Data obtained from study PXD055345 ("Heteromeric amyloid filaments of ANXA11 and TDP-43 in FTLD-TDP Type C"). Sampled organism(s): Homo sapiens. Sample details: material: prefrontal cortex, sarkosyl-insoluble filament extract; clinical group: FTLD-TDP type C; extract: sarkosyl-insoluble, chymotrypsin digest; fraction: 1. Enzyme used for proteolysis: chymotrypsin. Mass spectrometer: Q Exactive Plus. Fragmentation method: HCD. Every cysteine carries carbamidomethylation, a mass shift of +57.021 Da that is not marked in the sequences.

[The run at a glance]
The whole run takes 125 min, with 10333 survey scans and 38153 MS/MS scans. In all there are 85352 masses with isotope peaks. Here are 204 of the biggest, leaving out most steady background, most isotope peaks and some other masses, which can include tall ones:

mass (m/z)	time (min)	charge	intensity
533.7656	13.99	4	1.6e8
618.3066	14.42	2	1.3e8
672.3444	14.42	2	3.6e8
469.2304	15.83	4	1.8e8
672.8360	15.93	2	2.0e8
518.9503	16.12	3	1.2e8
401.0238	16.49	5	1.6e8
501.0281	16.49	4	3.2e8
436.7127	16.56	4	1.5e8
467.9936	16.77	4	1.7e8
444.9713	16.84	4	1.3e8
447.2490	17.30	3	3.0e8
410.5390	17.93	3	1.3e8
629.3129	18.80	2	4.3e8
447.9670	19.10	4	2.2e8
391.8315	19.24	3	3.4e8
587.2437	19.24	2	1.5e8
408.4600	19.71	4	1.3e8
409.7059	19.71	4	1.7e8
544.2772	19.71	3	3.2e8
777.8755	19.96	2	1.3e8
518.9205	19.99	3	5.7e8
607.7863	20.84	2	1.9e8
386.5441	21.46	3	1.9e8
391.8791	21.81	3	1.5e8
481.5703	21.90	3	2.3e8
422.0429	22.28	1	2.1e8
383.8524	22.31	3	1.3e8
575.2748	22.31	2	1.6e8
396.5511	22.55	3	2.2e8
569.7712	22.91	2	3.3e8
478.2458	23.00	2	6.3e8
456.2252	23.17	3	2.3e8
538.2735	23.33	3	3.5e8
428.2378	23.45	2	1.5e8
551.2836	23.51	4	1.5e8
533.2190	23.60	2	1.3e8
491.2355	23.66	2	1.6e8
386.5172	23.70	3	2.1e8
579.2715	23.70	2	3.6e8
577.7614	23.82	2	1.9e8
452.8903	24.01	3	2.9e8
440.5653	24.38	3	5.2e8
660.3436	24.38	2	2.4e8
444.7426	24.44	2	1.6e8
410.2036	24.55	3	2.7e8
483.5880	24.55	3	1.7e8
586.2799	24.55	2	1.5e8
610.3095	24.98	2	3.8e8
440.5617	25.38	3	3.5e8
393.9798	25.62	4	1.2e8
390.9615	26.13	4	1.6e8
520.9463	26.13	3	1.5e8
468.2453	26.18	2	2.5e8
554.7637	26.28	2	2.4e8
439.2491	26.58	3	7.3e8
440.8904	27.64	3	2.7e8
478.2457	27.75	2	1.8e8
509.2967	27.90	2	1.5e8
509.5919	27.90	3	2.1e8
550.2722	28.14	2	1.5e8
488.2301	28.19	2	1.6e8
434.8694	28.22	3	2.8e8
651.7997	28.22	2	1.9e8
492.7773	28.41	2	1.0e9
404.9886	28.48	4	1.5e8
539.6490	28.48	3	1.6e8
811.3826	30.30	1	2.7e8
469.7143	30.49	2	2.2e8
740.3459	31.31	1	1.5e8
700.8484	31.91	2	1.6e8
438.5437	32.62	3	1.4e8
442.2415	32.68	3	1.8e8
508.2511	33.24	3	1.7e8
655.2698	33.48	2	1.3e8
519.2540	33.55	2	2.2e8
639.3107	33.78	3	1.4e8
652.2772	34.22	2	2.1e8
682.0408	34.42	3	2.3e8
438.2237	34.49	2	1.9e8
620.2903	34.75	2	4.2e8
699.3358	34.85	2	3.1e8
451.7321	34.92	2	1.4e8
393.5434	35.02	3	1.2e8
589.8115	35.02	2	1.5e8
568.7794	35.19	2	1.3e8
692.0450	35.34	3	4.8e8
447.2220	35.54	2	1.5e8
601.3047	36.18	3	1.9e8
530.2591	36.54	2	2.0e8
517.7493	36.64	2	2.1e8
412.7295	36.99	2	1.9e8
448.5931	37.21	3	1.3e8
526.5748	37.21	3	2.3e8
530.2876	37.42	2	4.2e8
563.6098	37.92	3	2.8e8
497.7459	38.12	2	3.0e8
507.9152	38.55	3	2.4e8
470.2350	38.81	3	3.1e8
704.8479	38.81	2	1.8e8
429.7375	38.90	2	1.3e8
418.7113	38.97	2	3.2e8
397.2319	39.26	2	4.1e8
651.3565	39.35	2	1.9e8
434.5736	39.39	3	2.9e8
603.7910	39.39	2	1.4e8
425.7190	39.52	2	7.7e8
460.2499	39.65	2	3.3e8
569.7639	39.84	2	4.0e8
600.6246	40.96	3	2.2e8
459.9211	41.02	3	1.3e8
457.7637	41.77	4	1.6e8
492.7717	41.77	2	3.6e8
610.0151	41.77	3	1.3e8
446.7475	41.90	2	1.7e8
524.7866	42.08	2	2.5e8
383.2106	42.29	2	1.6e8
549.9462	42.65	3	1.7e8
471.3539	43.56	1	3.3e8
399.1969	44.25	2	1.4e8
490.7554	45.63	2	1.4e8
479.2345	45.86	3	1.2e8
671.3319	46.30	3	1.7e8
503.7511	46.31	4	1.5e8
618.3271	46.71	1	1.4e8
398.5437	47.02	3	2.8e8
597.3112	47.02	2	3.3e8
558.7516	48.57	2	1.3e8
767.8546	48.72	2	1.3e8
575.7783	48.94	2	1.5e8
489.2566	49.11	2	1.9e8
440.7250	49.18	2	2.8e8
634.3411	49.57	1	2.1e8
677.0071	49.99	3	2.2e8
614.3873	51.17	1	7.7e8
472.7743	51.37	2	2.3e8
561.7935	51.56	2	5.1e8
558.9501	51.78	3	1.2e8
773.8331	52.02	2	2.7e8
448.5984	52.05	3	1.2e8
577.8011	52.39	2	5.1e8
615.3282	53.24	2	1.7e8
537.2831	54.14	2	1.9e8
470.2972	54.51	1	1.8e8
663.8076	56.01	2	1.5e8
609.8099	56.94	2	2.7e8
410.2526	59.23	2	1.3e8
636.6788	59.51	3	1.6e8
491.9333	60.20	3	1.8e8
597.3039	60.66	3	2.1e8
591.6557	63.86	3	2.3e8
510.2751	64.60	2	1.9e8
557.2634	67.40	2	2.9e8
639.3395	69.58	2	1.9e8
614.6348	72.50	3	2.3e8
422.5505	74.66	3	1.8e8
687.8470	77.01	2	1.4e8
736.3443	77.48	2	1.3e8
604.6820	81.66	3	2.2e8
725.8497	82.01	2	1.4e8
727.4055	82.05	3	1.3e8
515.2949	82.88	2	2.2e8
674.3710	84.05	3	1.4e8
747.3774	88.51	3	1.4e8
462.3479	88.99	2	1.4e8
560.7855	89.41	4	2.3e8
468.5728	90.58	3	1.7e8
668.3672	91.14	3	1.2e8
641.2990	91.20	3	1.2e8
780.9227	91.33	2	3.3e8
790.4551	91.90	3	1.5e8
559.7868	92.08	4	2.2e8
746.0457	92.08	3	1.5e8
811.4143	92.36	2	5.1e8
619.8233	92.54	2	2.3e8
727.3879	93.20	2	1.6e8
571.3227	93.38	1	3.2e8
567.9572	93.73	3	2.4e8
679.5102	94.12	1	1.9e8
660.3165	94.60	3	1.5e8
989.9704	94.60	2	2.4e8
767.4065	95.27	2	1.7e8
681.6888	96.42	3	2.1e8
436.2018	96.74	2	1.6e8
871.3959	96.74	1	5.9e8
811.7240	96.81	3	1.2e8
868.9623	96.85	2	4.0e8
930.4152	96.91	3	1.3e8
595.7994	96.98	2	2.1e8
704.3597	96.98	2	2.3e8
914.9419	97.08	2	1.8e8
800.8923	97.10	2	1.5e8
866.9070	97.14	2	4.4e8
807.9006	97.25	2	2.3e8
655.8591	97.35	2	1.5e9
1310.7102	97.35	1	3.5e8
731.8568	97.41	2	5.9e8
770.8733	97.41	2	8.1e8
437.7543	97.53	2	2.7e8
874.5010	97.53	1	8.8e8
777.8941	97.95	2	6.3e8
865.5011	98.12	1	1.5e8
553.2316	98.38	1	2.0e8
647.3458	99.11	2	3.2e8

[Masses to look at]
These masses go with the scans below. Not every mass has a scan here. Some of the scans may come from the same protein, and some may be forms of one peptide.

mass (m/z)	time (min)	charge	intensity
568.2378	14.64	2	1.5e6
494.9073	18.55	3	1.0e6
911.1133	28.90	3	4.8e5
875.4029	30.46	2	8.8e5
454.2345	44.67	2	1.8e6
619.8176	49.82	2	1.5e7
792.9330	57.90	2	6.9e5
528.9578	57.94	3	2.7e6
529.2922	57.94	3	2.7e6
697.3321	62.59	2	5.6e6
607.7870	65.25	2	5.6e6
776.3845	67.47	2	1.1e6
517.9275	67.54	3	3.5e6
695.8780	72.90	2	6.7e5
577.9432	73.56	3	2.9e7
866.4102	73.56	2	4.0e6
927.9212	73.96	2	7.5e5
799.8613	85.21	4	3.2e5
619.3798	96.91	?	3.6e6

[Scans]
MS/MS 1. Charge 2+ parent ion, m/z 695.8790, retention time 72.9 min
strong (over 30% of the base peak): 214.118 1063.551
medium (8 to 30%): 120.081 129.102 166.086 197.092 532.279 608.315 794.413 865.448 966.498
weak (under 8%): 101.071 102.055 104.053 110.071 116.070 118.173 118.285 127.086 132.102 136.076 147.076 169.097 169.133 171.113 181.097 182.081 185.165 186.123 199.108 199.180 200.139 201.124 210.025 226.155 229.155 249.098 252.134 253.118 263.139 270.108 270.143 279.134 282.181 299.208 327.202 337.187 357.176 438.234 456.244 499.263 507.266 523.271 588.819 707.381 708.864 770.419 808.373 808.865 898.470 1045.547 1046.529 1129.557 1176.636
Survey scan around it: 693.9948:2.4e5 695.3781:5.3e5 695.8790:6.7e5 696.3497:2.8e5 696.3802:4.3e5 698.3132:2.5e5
Possible identities:
#1 VNIPTASVTGRQF with an M+1 precursor, 99%
From: Isoform 2 of Ras GTPase-activating protein nGAP (RASAL2, Q9UJF2-2) (or a close relative)
Peak labels: immonium Q at 101.071, immonium F at 120.081, y1 at 166.086, internal PT-CO at 171.113, internal PT-H2O at 181.097, a2 at 186.123, b2-NH3 at 197.092, internal PT at 199.108, internal VT at 201.124, b2 at 214.118, internal PTA-H2O at 252.134, internal PTA at 270.143, a3 at 299.208, b3 at 327.202, internal PTAS at 357.176, internal PTASV at 456.244, y4 at 507.266, y10-H2O++ at 523.271, y10++ at 532.279, y11++ at 588.819, y5 at 608.315, y6 at 707.381, y7 at 794.413, y8 at 865.448, y9 at 966.498, y10-H2O at 1045.547, y10-NH3 at 1046.529, y10 at 1063.551, y11 at 1176.636

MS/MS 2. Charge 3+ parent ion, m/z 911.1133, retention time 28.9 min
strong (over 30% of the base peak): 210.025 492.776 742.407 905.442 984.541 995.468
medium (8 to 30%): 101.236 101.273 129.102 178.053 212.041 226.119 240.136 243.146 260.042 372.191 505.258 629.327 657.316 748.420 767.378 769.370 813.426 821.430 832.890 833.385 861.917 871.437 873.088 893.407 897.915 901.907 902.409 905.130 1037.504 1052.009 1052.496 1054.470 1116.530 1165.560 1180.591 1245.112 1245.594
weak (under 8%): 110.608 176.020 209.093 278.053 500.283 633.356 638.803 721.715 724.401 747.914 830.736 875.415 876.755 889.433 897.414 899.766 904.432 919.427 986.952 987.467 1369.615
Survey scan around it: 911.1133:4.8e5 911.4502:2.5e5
Possible identities:
#1 NKEKEIPVEGGQEQQTDSTKGRCL, 99%
From: Isoform 2 of Ras GTPase-activating protein nGAP (RASAL2, Q9UJF2-2)
Peak labels: b2-NH3 at 226.119, b2 at 243.146, b3 at 372.191, b4 at 500.283, y4 at 505.258, b5 at 629.327, y5 at 633.356, y11-NH3++ at 638.803, b6-H2O at 724.401, b6 at 742.407, y7 at 821.430, y15++ at 832.890, y15++ isotope at 833.385, b16-H2O++ at 889.433, y16++ at 897.414, y16++ isotope at 897.915, precursor-H2O+++ at 905.130, precursor-NH3+++ at 905.442, y8-NH3 at 919.427, y18-NH3++ at 986.952, y18++ at 995.468, y9 at 1037.504, y19++ at 1052.009, y20++ at 1116.530, y10 at 1165.560, y21++ at 1180.591, y22++ at 1245.112

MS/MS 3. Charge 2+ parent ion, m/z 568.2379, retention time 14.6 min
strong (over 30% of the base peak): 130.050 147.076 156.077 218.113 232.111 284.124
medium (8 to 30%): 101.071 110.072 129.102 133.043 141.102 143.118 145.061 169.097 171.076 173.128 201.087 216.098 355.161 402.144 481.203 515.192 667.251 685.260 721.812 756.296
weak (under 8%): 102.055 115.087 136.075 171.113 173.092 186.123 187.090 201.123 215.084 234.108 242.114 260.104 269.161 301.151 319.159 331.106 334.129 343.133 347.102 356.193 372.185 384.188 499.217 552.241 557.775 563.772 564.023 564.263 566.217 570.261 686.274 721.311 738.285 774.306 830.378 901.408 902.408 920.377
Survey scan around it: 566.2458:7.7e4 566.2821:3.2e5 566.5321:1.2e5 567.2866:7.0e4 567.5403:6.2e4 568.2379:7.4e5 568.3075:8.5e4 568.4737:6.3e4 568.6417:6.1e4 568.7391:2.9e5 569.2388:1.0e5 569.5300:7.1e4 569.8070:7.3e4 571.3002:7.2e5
Possible identities:
#1 SGAPADACSTAQ, 99%
From: N-acylneuraminate cytidylyltransferase (CMAS, Q8NFW8)
Peak labels: immonium Q at 101.071, y1-NH3 at 130.050, immonium C(cam) at 133.043, internal AP-CO at 141.102, b2 at 145.061, y1 at 147.076, internal AP at 169.097, internal TA at 173.092, y2-NH3 at 201.087, b3 at 216.098, y2 at 218.113, internal PAD at 284.124, y3-H2O at 301.151, y3 at 319.159, internal DAC at 347.102, internal APAD at 355.161, a5 at 356.193, b5 at 384.188, b6-H2O at 481.203, b6 at 499.217, internal PADAC at 515.192, b7-H2O at 552.241, y9 at 920.377

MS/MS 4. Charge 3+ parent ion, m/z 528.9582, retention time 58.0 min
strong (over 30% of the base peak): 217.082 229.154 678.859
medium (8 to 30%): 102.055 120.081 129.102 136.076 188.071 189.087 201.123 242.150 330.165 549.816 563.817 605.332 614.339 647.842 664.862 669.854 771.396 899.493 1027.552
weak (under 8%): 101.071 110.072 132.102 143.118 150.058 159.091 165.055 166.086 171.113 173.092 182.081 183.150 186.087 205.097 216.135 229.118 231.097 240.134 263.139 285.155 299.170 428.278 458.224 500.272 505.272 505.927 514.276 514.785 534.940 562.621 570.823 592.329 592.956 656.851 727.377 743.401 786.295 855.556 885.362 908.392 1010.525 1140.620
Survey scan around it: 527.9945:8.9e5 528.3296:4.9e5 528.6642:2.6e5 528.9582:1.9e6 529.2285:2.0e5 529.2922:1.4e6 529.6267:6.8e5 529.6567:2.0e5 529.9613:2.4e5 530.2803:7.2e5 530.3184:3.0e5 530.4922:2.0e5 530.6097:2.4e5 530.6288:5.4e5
Possible identities:
#1 SEIQKGVREVTEPL, 99%
From: N-acylneuraminate cytidylyltransferase (CMAS, Q8NFW8)
Peak labels: immonium Q at 101.071, immonium E at 102.055, y1 at 132.102, a2 at 189.087, internal VT at 201.123, b2 at 217.082, internal EV at 229.118, y2 at 229.154, internal TE at 231.097, internal IQ at 242.150, b3 at 330.165, b4 at 458.224, y9++ at 500.272, b9-H2O++ at 505.272, b9++ at 514.276, b10++ at 563.817, b11-H2O++ at 605.332, b11++ at 614.339, b12-H2O++ at 669.854, b12++ at 678.859, b9-NH3 at 1010.525, b9 at 1027.552

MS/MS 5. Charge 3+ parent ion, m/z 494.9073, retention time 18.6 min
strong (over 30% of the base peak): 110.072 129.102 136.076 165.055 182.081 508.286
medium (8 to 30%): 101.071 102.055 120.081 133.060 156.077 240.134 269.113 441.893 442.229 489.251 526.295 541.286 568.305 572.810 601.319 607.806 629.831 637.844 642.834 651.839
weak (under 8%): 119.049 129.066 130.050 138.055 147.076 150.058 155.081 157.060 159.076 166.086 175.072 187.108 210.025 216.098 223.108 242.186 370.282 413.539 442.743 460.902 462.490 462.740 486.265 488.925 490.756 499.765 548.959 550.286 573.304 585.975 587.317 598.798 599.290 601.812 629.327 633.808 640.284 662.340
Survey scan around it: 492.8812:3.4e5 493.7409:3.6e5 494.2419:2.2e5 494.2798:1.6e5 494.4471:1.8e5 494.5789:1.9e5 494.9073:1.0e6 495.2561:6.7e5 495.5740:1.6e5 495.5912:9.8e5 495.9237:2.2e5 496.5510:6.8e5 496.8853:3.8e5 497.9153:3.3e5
Possible identities:
#1 KLKSPSQDNTDSY, 99%
From: Isoform 2 of Ras GTPase-activating protein nGAP (RASAL2, Q9UJF2-2) (or a close relative)
Peak labels: immonium Q at 101.071, immonium Y at 136.076, y1 at 182.081, b2 at 242.186, y2 at 269.113, b3 at 370.282, b8++ at 442.743, b9-H2O++ at 490.756, b9++ at 499.765, b10-H2O++ at 541.286, b10++ at 550.286, b11-H2O++ at 598.798, b11-NH3++ at 599.290, b11++ at 607.806

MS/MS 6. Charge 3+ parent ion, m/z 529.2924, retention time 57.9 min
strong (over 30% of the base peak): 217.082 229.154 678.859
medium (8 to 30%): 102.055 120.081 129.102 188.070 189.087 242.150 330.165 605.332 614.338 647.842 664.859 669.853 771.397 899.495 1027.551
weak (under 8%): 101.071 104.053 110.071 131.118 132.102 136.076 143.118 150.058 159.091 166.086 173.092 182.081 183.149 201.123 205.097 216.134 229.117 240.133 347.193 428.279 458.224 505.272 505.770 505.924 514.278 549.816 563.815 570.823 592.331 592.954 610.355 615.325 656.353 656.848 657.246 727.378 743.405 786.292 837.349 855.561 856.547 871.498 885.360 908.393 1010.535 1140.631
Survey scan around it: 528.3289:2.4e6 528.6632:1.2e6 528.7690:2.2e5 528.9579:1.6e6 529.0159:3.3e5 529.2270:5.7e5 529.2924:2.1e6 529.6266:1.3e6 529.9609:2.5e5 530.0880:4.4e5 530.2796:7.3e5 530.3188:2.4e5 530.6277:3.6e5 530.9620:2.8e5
Possible identities:
#1 SEIQKGVREVTEPL with an M+1 precursor, 99%
From: N-acylneuraminate cytidylyltransferase (CMAS, Q8NFW8)
Peak labels: immonium Q at 101.071, immonium E at 102.055, y1 at 132.102, a2 at 189.087, internal VT at 201.123, b2 at 217.082, internal EV at 229.117, y2 at 229.154, internal IQ at 242.150, b3 at 330.165, b4 at 458.224, b9-H2O++ at 505.272, b9-NH3++ at 505.770, b9++ at 514.278, b10++ at 563.815, b11-H2O++ at 605.332, b11++ at 614.338, b12-H2O++ at 669.853, b12++ at 678.859, b13++ at 727.378, b9 at 1027.551

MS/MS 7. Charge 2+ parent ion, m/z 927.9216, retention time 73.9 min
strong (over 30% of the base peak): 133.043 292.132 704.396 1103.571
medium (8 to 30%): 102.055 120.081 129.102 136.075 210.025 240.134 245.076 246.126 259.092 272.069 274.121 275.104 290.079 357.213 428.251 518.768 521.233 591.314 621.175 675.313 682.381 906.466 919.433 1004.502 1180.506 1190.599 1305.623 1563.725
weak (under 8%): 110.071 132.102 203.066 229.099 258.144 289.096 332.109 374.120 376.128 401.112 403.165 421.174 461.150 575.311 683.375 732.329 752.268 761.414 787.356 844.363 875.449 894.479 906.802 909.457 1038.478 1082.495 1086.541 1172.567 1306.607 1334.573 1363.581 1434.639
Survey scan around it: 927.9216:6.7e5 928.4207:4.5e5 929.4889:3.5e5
Possible identities:
#1 KEVAYLGNEVSDEECL, 99%
From: N-acylneuraminate cytidylyltransferase (CMAS, Q8NFW8)
Peak labels: immonium E at 102.055, y1 at 132.102, immonium C(cam) at 133.043, immonium Y at 136.075, internal SD at 203.066, b2-H2O at 240.134, internal DE at 245.076, b2 at 258.144, internal EE at 259.092, internal EC-H2O at 272.069, y2-H2O at 274.121, internal EC at 290.079, y2 at 292.132, internal SDE at 332.109, b3 at 357.213, internal DEE at 374.120, y3-H2O at 403.165, y3 at 421.174, b4 at 428.251, internal SDEE at 461.150, b5 at 591.314, b6 at 704.396, y6 at 752.268, b7 at 761.414, b8 at 875.449, b9 at 1004.502, b10-NH3 at 1086.541, b10 at 1103.571, b11 at 1190.599, b12 at 1305.623, b14 at 1563.725

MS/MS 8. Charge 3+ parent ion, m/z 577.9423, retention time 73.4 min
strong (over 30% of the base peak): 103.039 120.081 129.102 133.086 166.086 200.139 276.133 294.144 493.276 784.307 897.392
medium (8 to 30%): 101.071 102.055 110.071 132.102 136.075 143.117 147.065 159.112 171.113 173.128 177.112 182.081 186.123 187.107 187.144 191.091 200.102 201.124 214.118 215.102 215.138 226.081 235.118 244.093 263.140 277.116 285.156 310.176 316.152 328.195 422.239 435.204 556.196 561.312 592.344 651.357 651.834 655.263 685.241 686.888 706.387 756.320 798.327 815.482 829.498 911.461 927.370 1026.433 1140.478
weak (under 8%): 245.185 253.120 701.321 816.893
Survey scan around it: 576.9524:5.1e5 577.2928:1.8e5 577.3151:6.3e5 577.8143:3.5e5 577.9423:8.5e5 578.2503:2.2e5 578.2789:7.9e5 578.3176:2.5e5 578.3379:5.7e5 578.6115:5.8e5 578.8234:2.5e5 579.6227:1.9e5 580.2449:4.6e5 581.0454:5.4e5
Possible identities:
#1 VSTDHDEIENVAKQF, 99%
From: N-acylneuraminate cytidylyltransferase (CMAS, Q8NFW8)
Peak labels: immonium Q at 101.071, immonium E at 102.055, immonium H at 110.071, immonium F at 120.081, a2 at 159.112, y1 at 166.086, b2 at 187.107, y2-H2O at 276.133, y2-NH3 at 277.116, internal NVA at 285.156, y2 at 294.144, internal AKQ at 328.195, y3 at 422.239, y4 at 493.276, y5 at 592.344, b6 at 655.263, y6 at 706.387, b7 at 784.307, b8 at 897.392, b9 at 1026.433, b10 at 1140.478

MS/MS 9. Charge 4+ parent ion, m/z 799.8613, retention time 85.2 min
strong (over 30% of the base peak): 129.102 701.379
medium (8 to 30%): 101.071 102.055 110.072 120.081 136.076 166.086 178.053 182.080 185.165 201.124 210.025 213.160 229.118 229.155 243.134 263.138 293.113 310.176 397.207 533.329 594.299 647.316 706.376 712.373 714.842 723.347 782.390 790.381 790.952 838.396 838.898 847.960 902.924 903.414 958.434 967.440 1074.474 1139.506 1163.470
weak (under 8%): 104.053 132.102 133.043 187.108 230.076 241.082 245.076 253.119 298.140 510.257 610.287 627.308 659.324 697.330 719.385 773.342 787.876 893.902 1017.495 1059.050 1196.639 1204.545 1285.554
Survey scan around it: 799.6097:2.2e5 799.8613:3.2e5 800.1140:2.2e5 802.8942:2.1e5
Possible identities:
#1 VLNN[+0.9840]GQYEEDVEETEQNLDEAKHAEKY with an M+1 precursor, 75%
#2 VLN[+0.9840]NGQYEEDVEETEQNLDEAKHAEKY with an M+1 precursor, 15%
From: Isoform 2 of Ras GTPase-activating protein nGAP (RASAL2, Q9UJF2-2) (or a close relative)
Peak labels (top candidate): immonium Q at 101.071, immonium E at 102.055, immonium H at 110.072, immonium Y at 136.076, y1 at 182.080, a2 at 185.165, b2 at 213.160, y2 at 310.176, y4 at 510.257, b6-NH3 at 610.287, b6 at 627.308, y5 at 647.316, y11++ at 659.324, y12-NH3++ at 714.842, y12++ at 723.347, b7-NH3 at 773.342, y13++ at 787.876, b7 at 790.381, y14++ at 838.396, y14++ isotope at 838.898, y15-H2O++ at 893.902, y15++ at 902.924, y16-H2O++ at 958.434, y16++ at 967.440, y18++ at 1074.474, b10 at 1163.470

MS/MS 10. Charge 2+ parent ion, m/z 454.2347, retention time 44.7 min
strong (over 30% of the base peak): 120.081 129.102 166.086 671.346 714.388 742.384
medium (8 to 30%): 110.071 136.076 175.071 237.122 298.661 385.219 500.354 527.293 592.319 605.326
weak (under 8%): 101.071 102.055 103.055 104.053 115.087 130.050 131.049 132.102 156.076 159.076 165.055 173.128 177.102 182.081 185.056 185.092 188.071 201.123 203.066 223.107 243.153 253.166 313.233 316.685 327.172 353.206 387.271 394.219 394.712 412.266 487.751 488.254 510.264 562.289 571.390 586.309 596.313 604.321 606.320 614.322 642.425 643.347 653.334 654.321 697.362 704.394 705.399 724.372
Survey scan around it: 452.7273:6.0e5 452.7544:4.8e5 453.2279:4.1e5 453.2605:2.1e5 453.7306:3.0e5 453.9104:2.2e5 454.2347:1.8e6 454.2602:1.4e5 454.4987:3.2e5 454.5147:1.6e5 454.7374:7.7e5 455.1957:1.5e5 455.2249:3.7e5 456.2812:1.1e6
Possible identities:
#1 RAALDSGAF, 99%
From: N-acylneuraminate cytidylyltransferase (CMAS, Q8NFW8)
Peak labels: immonium F at 120.081, y1 at 166.086, internal DS-CO at 175.071, internal DS-H2O at 185.056, internal DS at 203.066, y2 at 237.122, b6-H2O++ at 298.661, b7-H2O++ at 327.172, b4 at 412.266, b5-NH3 at 510.264, b5 at 527.293, b6-H2O at 596.313, b6 at 614.322, a7 at 643.347, b7-H2O at 653.334, b7-NH3 at 654.321, b7 at 671.346, a8 at 714.388, b8-H2O at 724.372, b8 at 742.384

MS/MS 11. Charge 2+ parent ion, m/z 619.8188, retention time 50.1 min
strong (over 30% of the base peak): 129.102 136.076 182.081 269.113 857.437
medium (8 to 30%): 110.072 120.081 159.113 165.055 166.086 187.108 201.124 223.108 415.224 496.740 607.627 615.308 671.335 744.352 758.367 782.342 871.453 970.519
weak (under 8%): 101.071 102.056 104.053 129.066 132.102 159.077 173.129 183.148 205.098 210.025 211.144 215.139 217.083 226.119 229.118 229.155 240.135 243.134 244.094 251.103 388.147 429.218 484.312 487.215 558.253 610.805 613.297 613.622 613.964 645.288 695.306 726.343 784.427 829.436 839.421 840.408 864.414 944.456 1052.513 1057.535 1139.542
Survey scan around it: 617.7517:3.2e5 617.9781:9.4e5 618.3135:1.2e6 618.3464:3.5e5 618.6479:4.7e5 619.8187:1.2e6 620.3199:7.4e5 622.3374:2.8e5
Possible identities:
#1 VSGDQKEIISY, 99%
From: N-acylneuraminate cytidylyltransferase (CMAS, Q8NFW8)
Peak labels: immonium Q at 101.071, immonium E at 102.056, immonium Y at 136.076, a2 at 159.113, internal IS-CO at 173.129, y1 at 182.081, b2 at 187.108, internal IS at 201.124, internal EI-CO at 215.139, b3-H2O at 226.119, internal EI at 243.134, internal DQ at 244.094, y2-H2O at 251.103, y2 at 269.113, internal SGDQ at 388.147, b8++ at 429.218, internal KEII at 484.312, b5 at 487.215, precursor-H2O++ at 610.805, b6 at 615.308, b7-H2O at 726.343, b7 at 744.352, a8 at 829.436, b8-H2O at 839.421, b8-NH3 at 840.408, b8 at 857.437, b9 at 970.519

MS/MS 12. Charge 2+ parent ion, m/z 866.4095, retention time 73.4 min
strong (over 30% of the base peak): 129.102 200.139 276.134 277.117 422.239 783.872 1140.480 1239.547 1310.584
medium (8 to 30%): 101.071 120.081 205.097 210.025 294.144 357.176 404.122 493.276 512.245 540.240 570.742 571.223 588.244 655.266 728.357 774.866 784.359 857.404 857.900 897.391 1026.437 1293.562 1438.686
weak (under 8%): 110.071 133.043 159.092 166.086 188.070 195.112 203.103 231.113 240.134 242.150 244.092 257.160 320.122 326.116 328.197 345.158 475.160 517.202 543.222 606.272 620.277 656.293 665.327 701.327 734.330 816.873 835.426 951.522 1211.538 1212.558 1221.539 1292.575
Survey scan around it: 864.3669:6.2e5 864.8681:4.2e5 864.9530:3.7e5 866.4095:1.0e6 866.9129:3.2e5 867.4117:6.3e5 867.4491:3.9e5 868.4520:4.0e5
The same neutral mass as scan 8, at another charge and at about the same time. The peaks in common include scan 8's b6, b8, b9, b10, y1, y2, y3 and y4.
Possible identities:
#1 VSTDHDEIENVAKQF, 99%
From: N-acylneuraminate cytidylyltransferase (CMAS, Q8NFW8)
Peak labels: immonium Q at 101.071, immonium H at 110.071, immonium F at 120.081, y1 at 166.086, internal AK at 200.139, internal EN at 244.092, internal KQ at 257.160, y2-H2O at 276.134, y2-NH3 at 277.117, y2 at 294.144, internal AKQ at 328.197, internal IEN at 357.176, y3 at 422.239, y4 at 493.276, a5 at 512.245, b5 at 540.240, b10++ at 570.742, b11++ at 620.277, b6 at 655.266, y11++ at 665.327, b14-H2O++ at 774.866, b14++ at 783.872, y14++ at 816.873, y7 at 835.426, precursor-H2O++ at 857.404, precursor-NH3++ at 857.900, b8 at 897.391, b9 at 1026.437, b10 at 1140.480, b11-H2O at 1221.539, b11 at 1239.547, b12-H2O at 1292.575, b12-NH3 at 1293.562, b12 at 1310.584, b13 at 1438.686

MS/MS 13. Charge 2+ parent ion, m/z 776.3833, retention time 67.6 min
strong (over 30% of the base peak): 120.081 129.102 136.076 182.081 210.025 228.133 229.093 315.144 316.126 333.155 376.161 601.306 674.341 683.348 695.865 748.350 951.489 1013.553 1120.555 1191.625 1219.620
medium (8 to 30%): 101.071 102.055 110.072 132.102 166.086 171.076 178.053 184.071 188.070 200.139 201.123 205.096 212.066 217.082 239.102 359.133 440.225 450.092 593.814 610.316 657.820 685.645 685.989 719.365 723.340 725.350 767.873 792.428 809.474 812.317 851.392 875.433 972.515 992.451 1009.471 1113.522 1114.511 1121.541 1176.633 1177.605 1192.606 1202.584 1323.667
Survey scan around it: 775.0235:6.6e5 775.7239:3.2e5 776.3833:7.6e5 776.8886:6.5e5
Possible identities:
#1 NNFYPREAKVQW, 90%
From: Immunoglobulin kappa constant (IGKC, P01834) (or a close relative)
Peak labels: immonium Q at 101.071, immonium E at 102.055, immonium F at 120.081, immonium Y at 136.076, internal AK at 200.139, y1 at 205.096, b2-NH3 at 212.066, internal VQ at 228.133, b2 at 229.093, y2-H2O at 315.144, y2-NH3 at 316.126, y2 at 333.155, b3-NH3 at 359.133, b3 at 376.161, b10-H2O++ at 601.306, b10++ at 610.316, b11++ at 674.341, y11++ at 719.365, precursor-NH3++ at 767.873, b8 at 992.451, y8 at 1013.553, b9 at 1120.555, a10 at 1191.625, b10-NH3 at 1202.584, b10 at 1219.620, y10 at 1323.667

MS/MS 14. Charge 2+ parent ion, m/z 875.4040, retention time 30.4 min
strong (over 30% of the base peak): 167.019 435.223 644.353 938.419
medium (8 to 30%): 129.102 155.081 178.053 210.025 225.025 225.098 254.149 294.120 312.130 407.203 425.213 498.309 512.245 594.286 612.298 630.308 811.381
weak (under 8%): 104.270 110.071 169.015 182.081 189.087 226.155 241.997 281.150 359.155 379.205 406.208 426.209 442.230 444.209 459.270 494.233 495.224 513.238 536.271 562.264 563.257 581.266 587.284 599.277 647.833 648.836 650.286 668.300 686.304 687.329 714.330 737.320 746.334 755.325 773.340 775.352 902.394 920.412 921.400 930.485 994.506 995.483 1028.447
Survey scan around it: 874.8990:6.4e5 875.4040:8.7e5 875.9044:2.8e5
Possible identities: no confident match

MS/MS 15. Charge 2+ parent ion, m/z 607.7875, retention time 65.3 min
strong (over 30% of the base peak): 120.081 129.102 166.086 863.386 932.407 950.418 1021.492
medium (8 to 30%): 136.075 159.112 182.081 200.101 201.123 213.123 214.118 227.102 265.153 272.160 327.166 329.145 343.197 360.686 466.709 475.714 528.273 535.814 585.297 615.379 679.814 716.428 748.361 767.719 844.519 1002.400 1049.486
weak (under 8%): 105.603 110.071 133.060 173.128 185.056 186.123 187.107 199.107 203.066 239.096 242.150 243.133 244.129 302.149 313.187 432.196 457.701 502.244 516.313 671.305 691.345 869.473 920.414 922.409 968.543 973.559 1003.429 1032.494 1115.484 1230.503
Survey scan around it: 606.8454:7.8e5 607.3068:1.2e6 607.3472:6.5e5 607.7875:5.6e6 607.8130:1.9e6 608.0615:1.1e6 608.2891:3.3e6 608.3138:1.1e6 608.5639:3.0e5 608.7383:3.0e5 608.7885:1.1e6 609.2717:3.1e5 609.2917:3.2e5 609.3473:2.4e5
Possible identities:
#1 IREEGYDSVF, 99%
From: N-acylneuraminate cytidylyltransferase (CMAS, Q8NFW8)
Peak labels: immonium F at 120.081, immonium Y at 136.075, internal SV-CO at 159.112, y1 at 166.086, internal DS-H2O at 185.056, internal SV at 187.107, internal DS at 203.066, y2 at 265.153, b7++ at 432.196, b8-H2O++ at 466.709, b8++ at 475.714, b4 at 528.273, b5 at 585.297, b6 at 748.361, b7 at 863.386, b8-H2O at 932.407, b8 at 950.418, a9 at 1021.492, b9 at 1049.486

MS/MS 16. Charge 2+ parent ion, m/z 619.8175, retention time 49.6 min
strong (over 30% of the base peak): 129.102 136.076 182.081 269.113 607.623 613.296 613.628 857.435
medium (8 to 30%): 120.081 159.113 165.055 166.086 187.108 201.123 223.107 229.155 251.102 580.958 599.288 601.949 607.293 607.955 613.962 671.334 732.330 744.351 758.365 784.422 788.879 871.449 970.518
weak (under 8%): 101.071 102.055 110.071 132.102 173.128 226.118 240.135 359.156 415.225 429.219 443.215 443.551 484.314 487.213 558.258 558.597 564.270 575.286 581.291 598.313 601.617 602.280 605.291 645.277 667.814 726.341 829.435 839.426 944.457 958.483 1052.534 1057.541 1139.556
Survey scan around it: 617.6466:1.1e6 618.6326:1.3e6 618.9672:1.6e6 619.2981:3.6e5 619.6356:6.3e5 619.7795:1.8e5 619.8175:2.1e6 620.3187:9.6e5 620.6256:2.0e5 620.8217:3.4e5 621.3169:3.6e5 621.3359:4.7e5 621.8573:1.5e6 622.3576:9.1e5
The same precursor as scan 11. Shared peaks include scan 11's b2, b5, b7, b8, b8++, b9, y1 and y2.
Possible identities:
#1 VSGDQKEIISY, 99%
From: N-acylneuraminate cytidylyltransferase (CMAS, Q8NFW8)
Peak labels: immonium Q at 101.071, immonium E at 102.055, immonium Y at 136.076, a2 at 159.113, internal IS-CO at 173.128, y1 at 182.081, b2 at 187.108, internal IS at 201.123, b3-H2O at 226.118, y2-H2O at 251.102, y2 at 269.113, b4 at 359.156, b8++ at 429.219, internal KEII at 484.314, b5 at 487.213, b7-H2O at 726.341, b7 at 744.351, a8 at 829.435, b8-H2O at 839.426, b8 at 857.435, b9 at 970.518, y9 at 1052.534, b10 at 1057.541, y10 at 1139.556

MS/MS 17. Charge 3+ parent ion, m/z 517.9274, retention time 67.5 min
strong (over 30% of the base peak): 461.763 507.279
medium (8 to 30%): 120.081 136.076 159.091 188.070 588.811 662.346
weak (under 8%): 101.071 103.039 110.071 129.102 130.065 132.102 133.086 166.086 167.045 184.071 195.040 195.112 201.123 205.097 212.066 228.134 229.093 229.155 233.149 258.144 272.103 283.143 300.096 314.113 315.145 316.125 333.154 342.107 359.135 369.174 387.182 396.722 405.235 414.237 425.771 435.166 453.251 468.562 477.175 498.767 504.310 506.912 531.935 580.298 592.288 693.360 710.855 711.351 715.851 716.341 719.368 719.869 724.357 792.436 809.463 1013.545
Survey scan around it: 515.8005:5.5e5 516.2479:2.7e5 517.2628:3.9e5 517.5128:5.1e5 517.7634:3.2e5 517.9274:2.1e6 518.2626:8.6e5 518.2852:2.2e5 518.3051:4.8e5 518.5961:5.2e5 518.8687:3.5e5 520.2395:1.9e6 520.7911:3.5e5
The same neutral mass as scan 13, at another charge and at about the same time. Shared peaks include that scan's b2, y1, y2, y8 and y11++.
Possible identities:
#1 NNFYPREAKVQW, 99%
From: Immunoglobulin kappa constant (IGKC, P01834) (or a close relative)
Peak labels: immonium Q at 101.071, immonium F at 120.081, immonium Y at 136.076, immonium W at 159.091, y1 at 205.097, b2-NH3 at 212.066, b2 at 229.093, y2-H2O at 315.145, y2-NH3 at 316.125, y2 at 333.154, b3-NH3 at 359.135, y8-NH3++ at 498.767, y8++ at 507.279, y9-NH3++ at 580.298, y9++ at 588.811, y10++ at 662.346, y11-NH3++ at 710.855, y11-NH3++ isotope at 711.351, y11++ at 719.368, y11++ isotope at 719.869, y8 at 1013.545

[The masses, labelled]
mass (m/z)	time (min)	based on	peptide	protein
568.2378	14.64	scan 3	SGAPADACSTAQ	CMAS
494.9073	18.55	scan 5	KLKSPSQDNTDSY	RASAL2 (or a close relative)
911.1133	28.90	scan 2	NKEKEIPVEGGQEQQTDSTKGRCL	RASAL2
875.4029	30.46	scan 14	no label	-
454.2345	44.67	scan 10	RAALDSGAF	CMAS
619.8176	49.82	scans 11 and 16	VSGDQKEIISY	CMAS
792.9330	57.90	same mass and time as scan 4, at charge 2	SEIQKGVREVTEPL	CMAS
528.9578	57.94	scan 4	SEIQKGVREVTEPL	CMAS
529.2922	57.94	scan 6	SEIQKGVREVTEPL with an M+1 precursor	CMAS
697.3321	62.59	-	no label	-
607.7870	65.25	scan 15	IREEGYDSVF	CMAS
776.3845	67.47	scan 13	NNFYPREAKVQW	IGKC (or a close relative)
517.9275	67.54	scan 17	NNFYPREAKVQW	IGKC (or a close relative)
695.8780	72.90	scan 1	VNIPTASVTGRQF with an M+1 precursor	RASAL2 (or a close relative)
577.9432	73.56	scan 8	VSTDHDEIENVAKQF	CMAS
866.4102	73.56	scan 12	VSTDHDEIENVAKQF	CMAS
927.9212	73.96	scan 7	KEVAYLGNEVSDEECL	CMAS
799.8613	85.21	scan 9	VLNN[+0.9840]GQYEEDVEETEQNLDEAKHAEKY with an M+1 precursor (uncertain)	RASAL2 (or a close relative)
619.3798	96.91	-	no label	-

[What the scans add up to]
- Scans 1, 2, 5 and 9: 4 peptides of Isoform 2 of Ras GTPase-activating protein nGAP (RASAL2, Q9UJF2-2). These scans cover residues 106-129, 398-410, 801-813 and 1104-1130 of its 1280 residues. 3 of the peptides could also come from a close relative.
- Scans 3, 4, 6, 7, 8, 10, 11, 12, 15 and 16: 7 peptides of N-acylneuraminate cytidylyltransferase (CMAS, Q8NFW8). These scans cover residues 77-85, 90-104, 161-170, 181-194, 293-303, 366-381 and 387-398 of its 434 residues.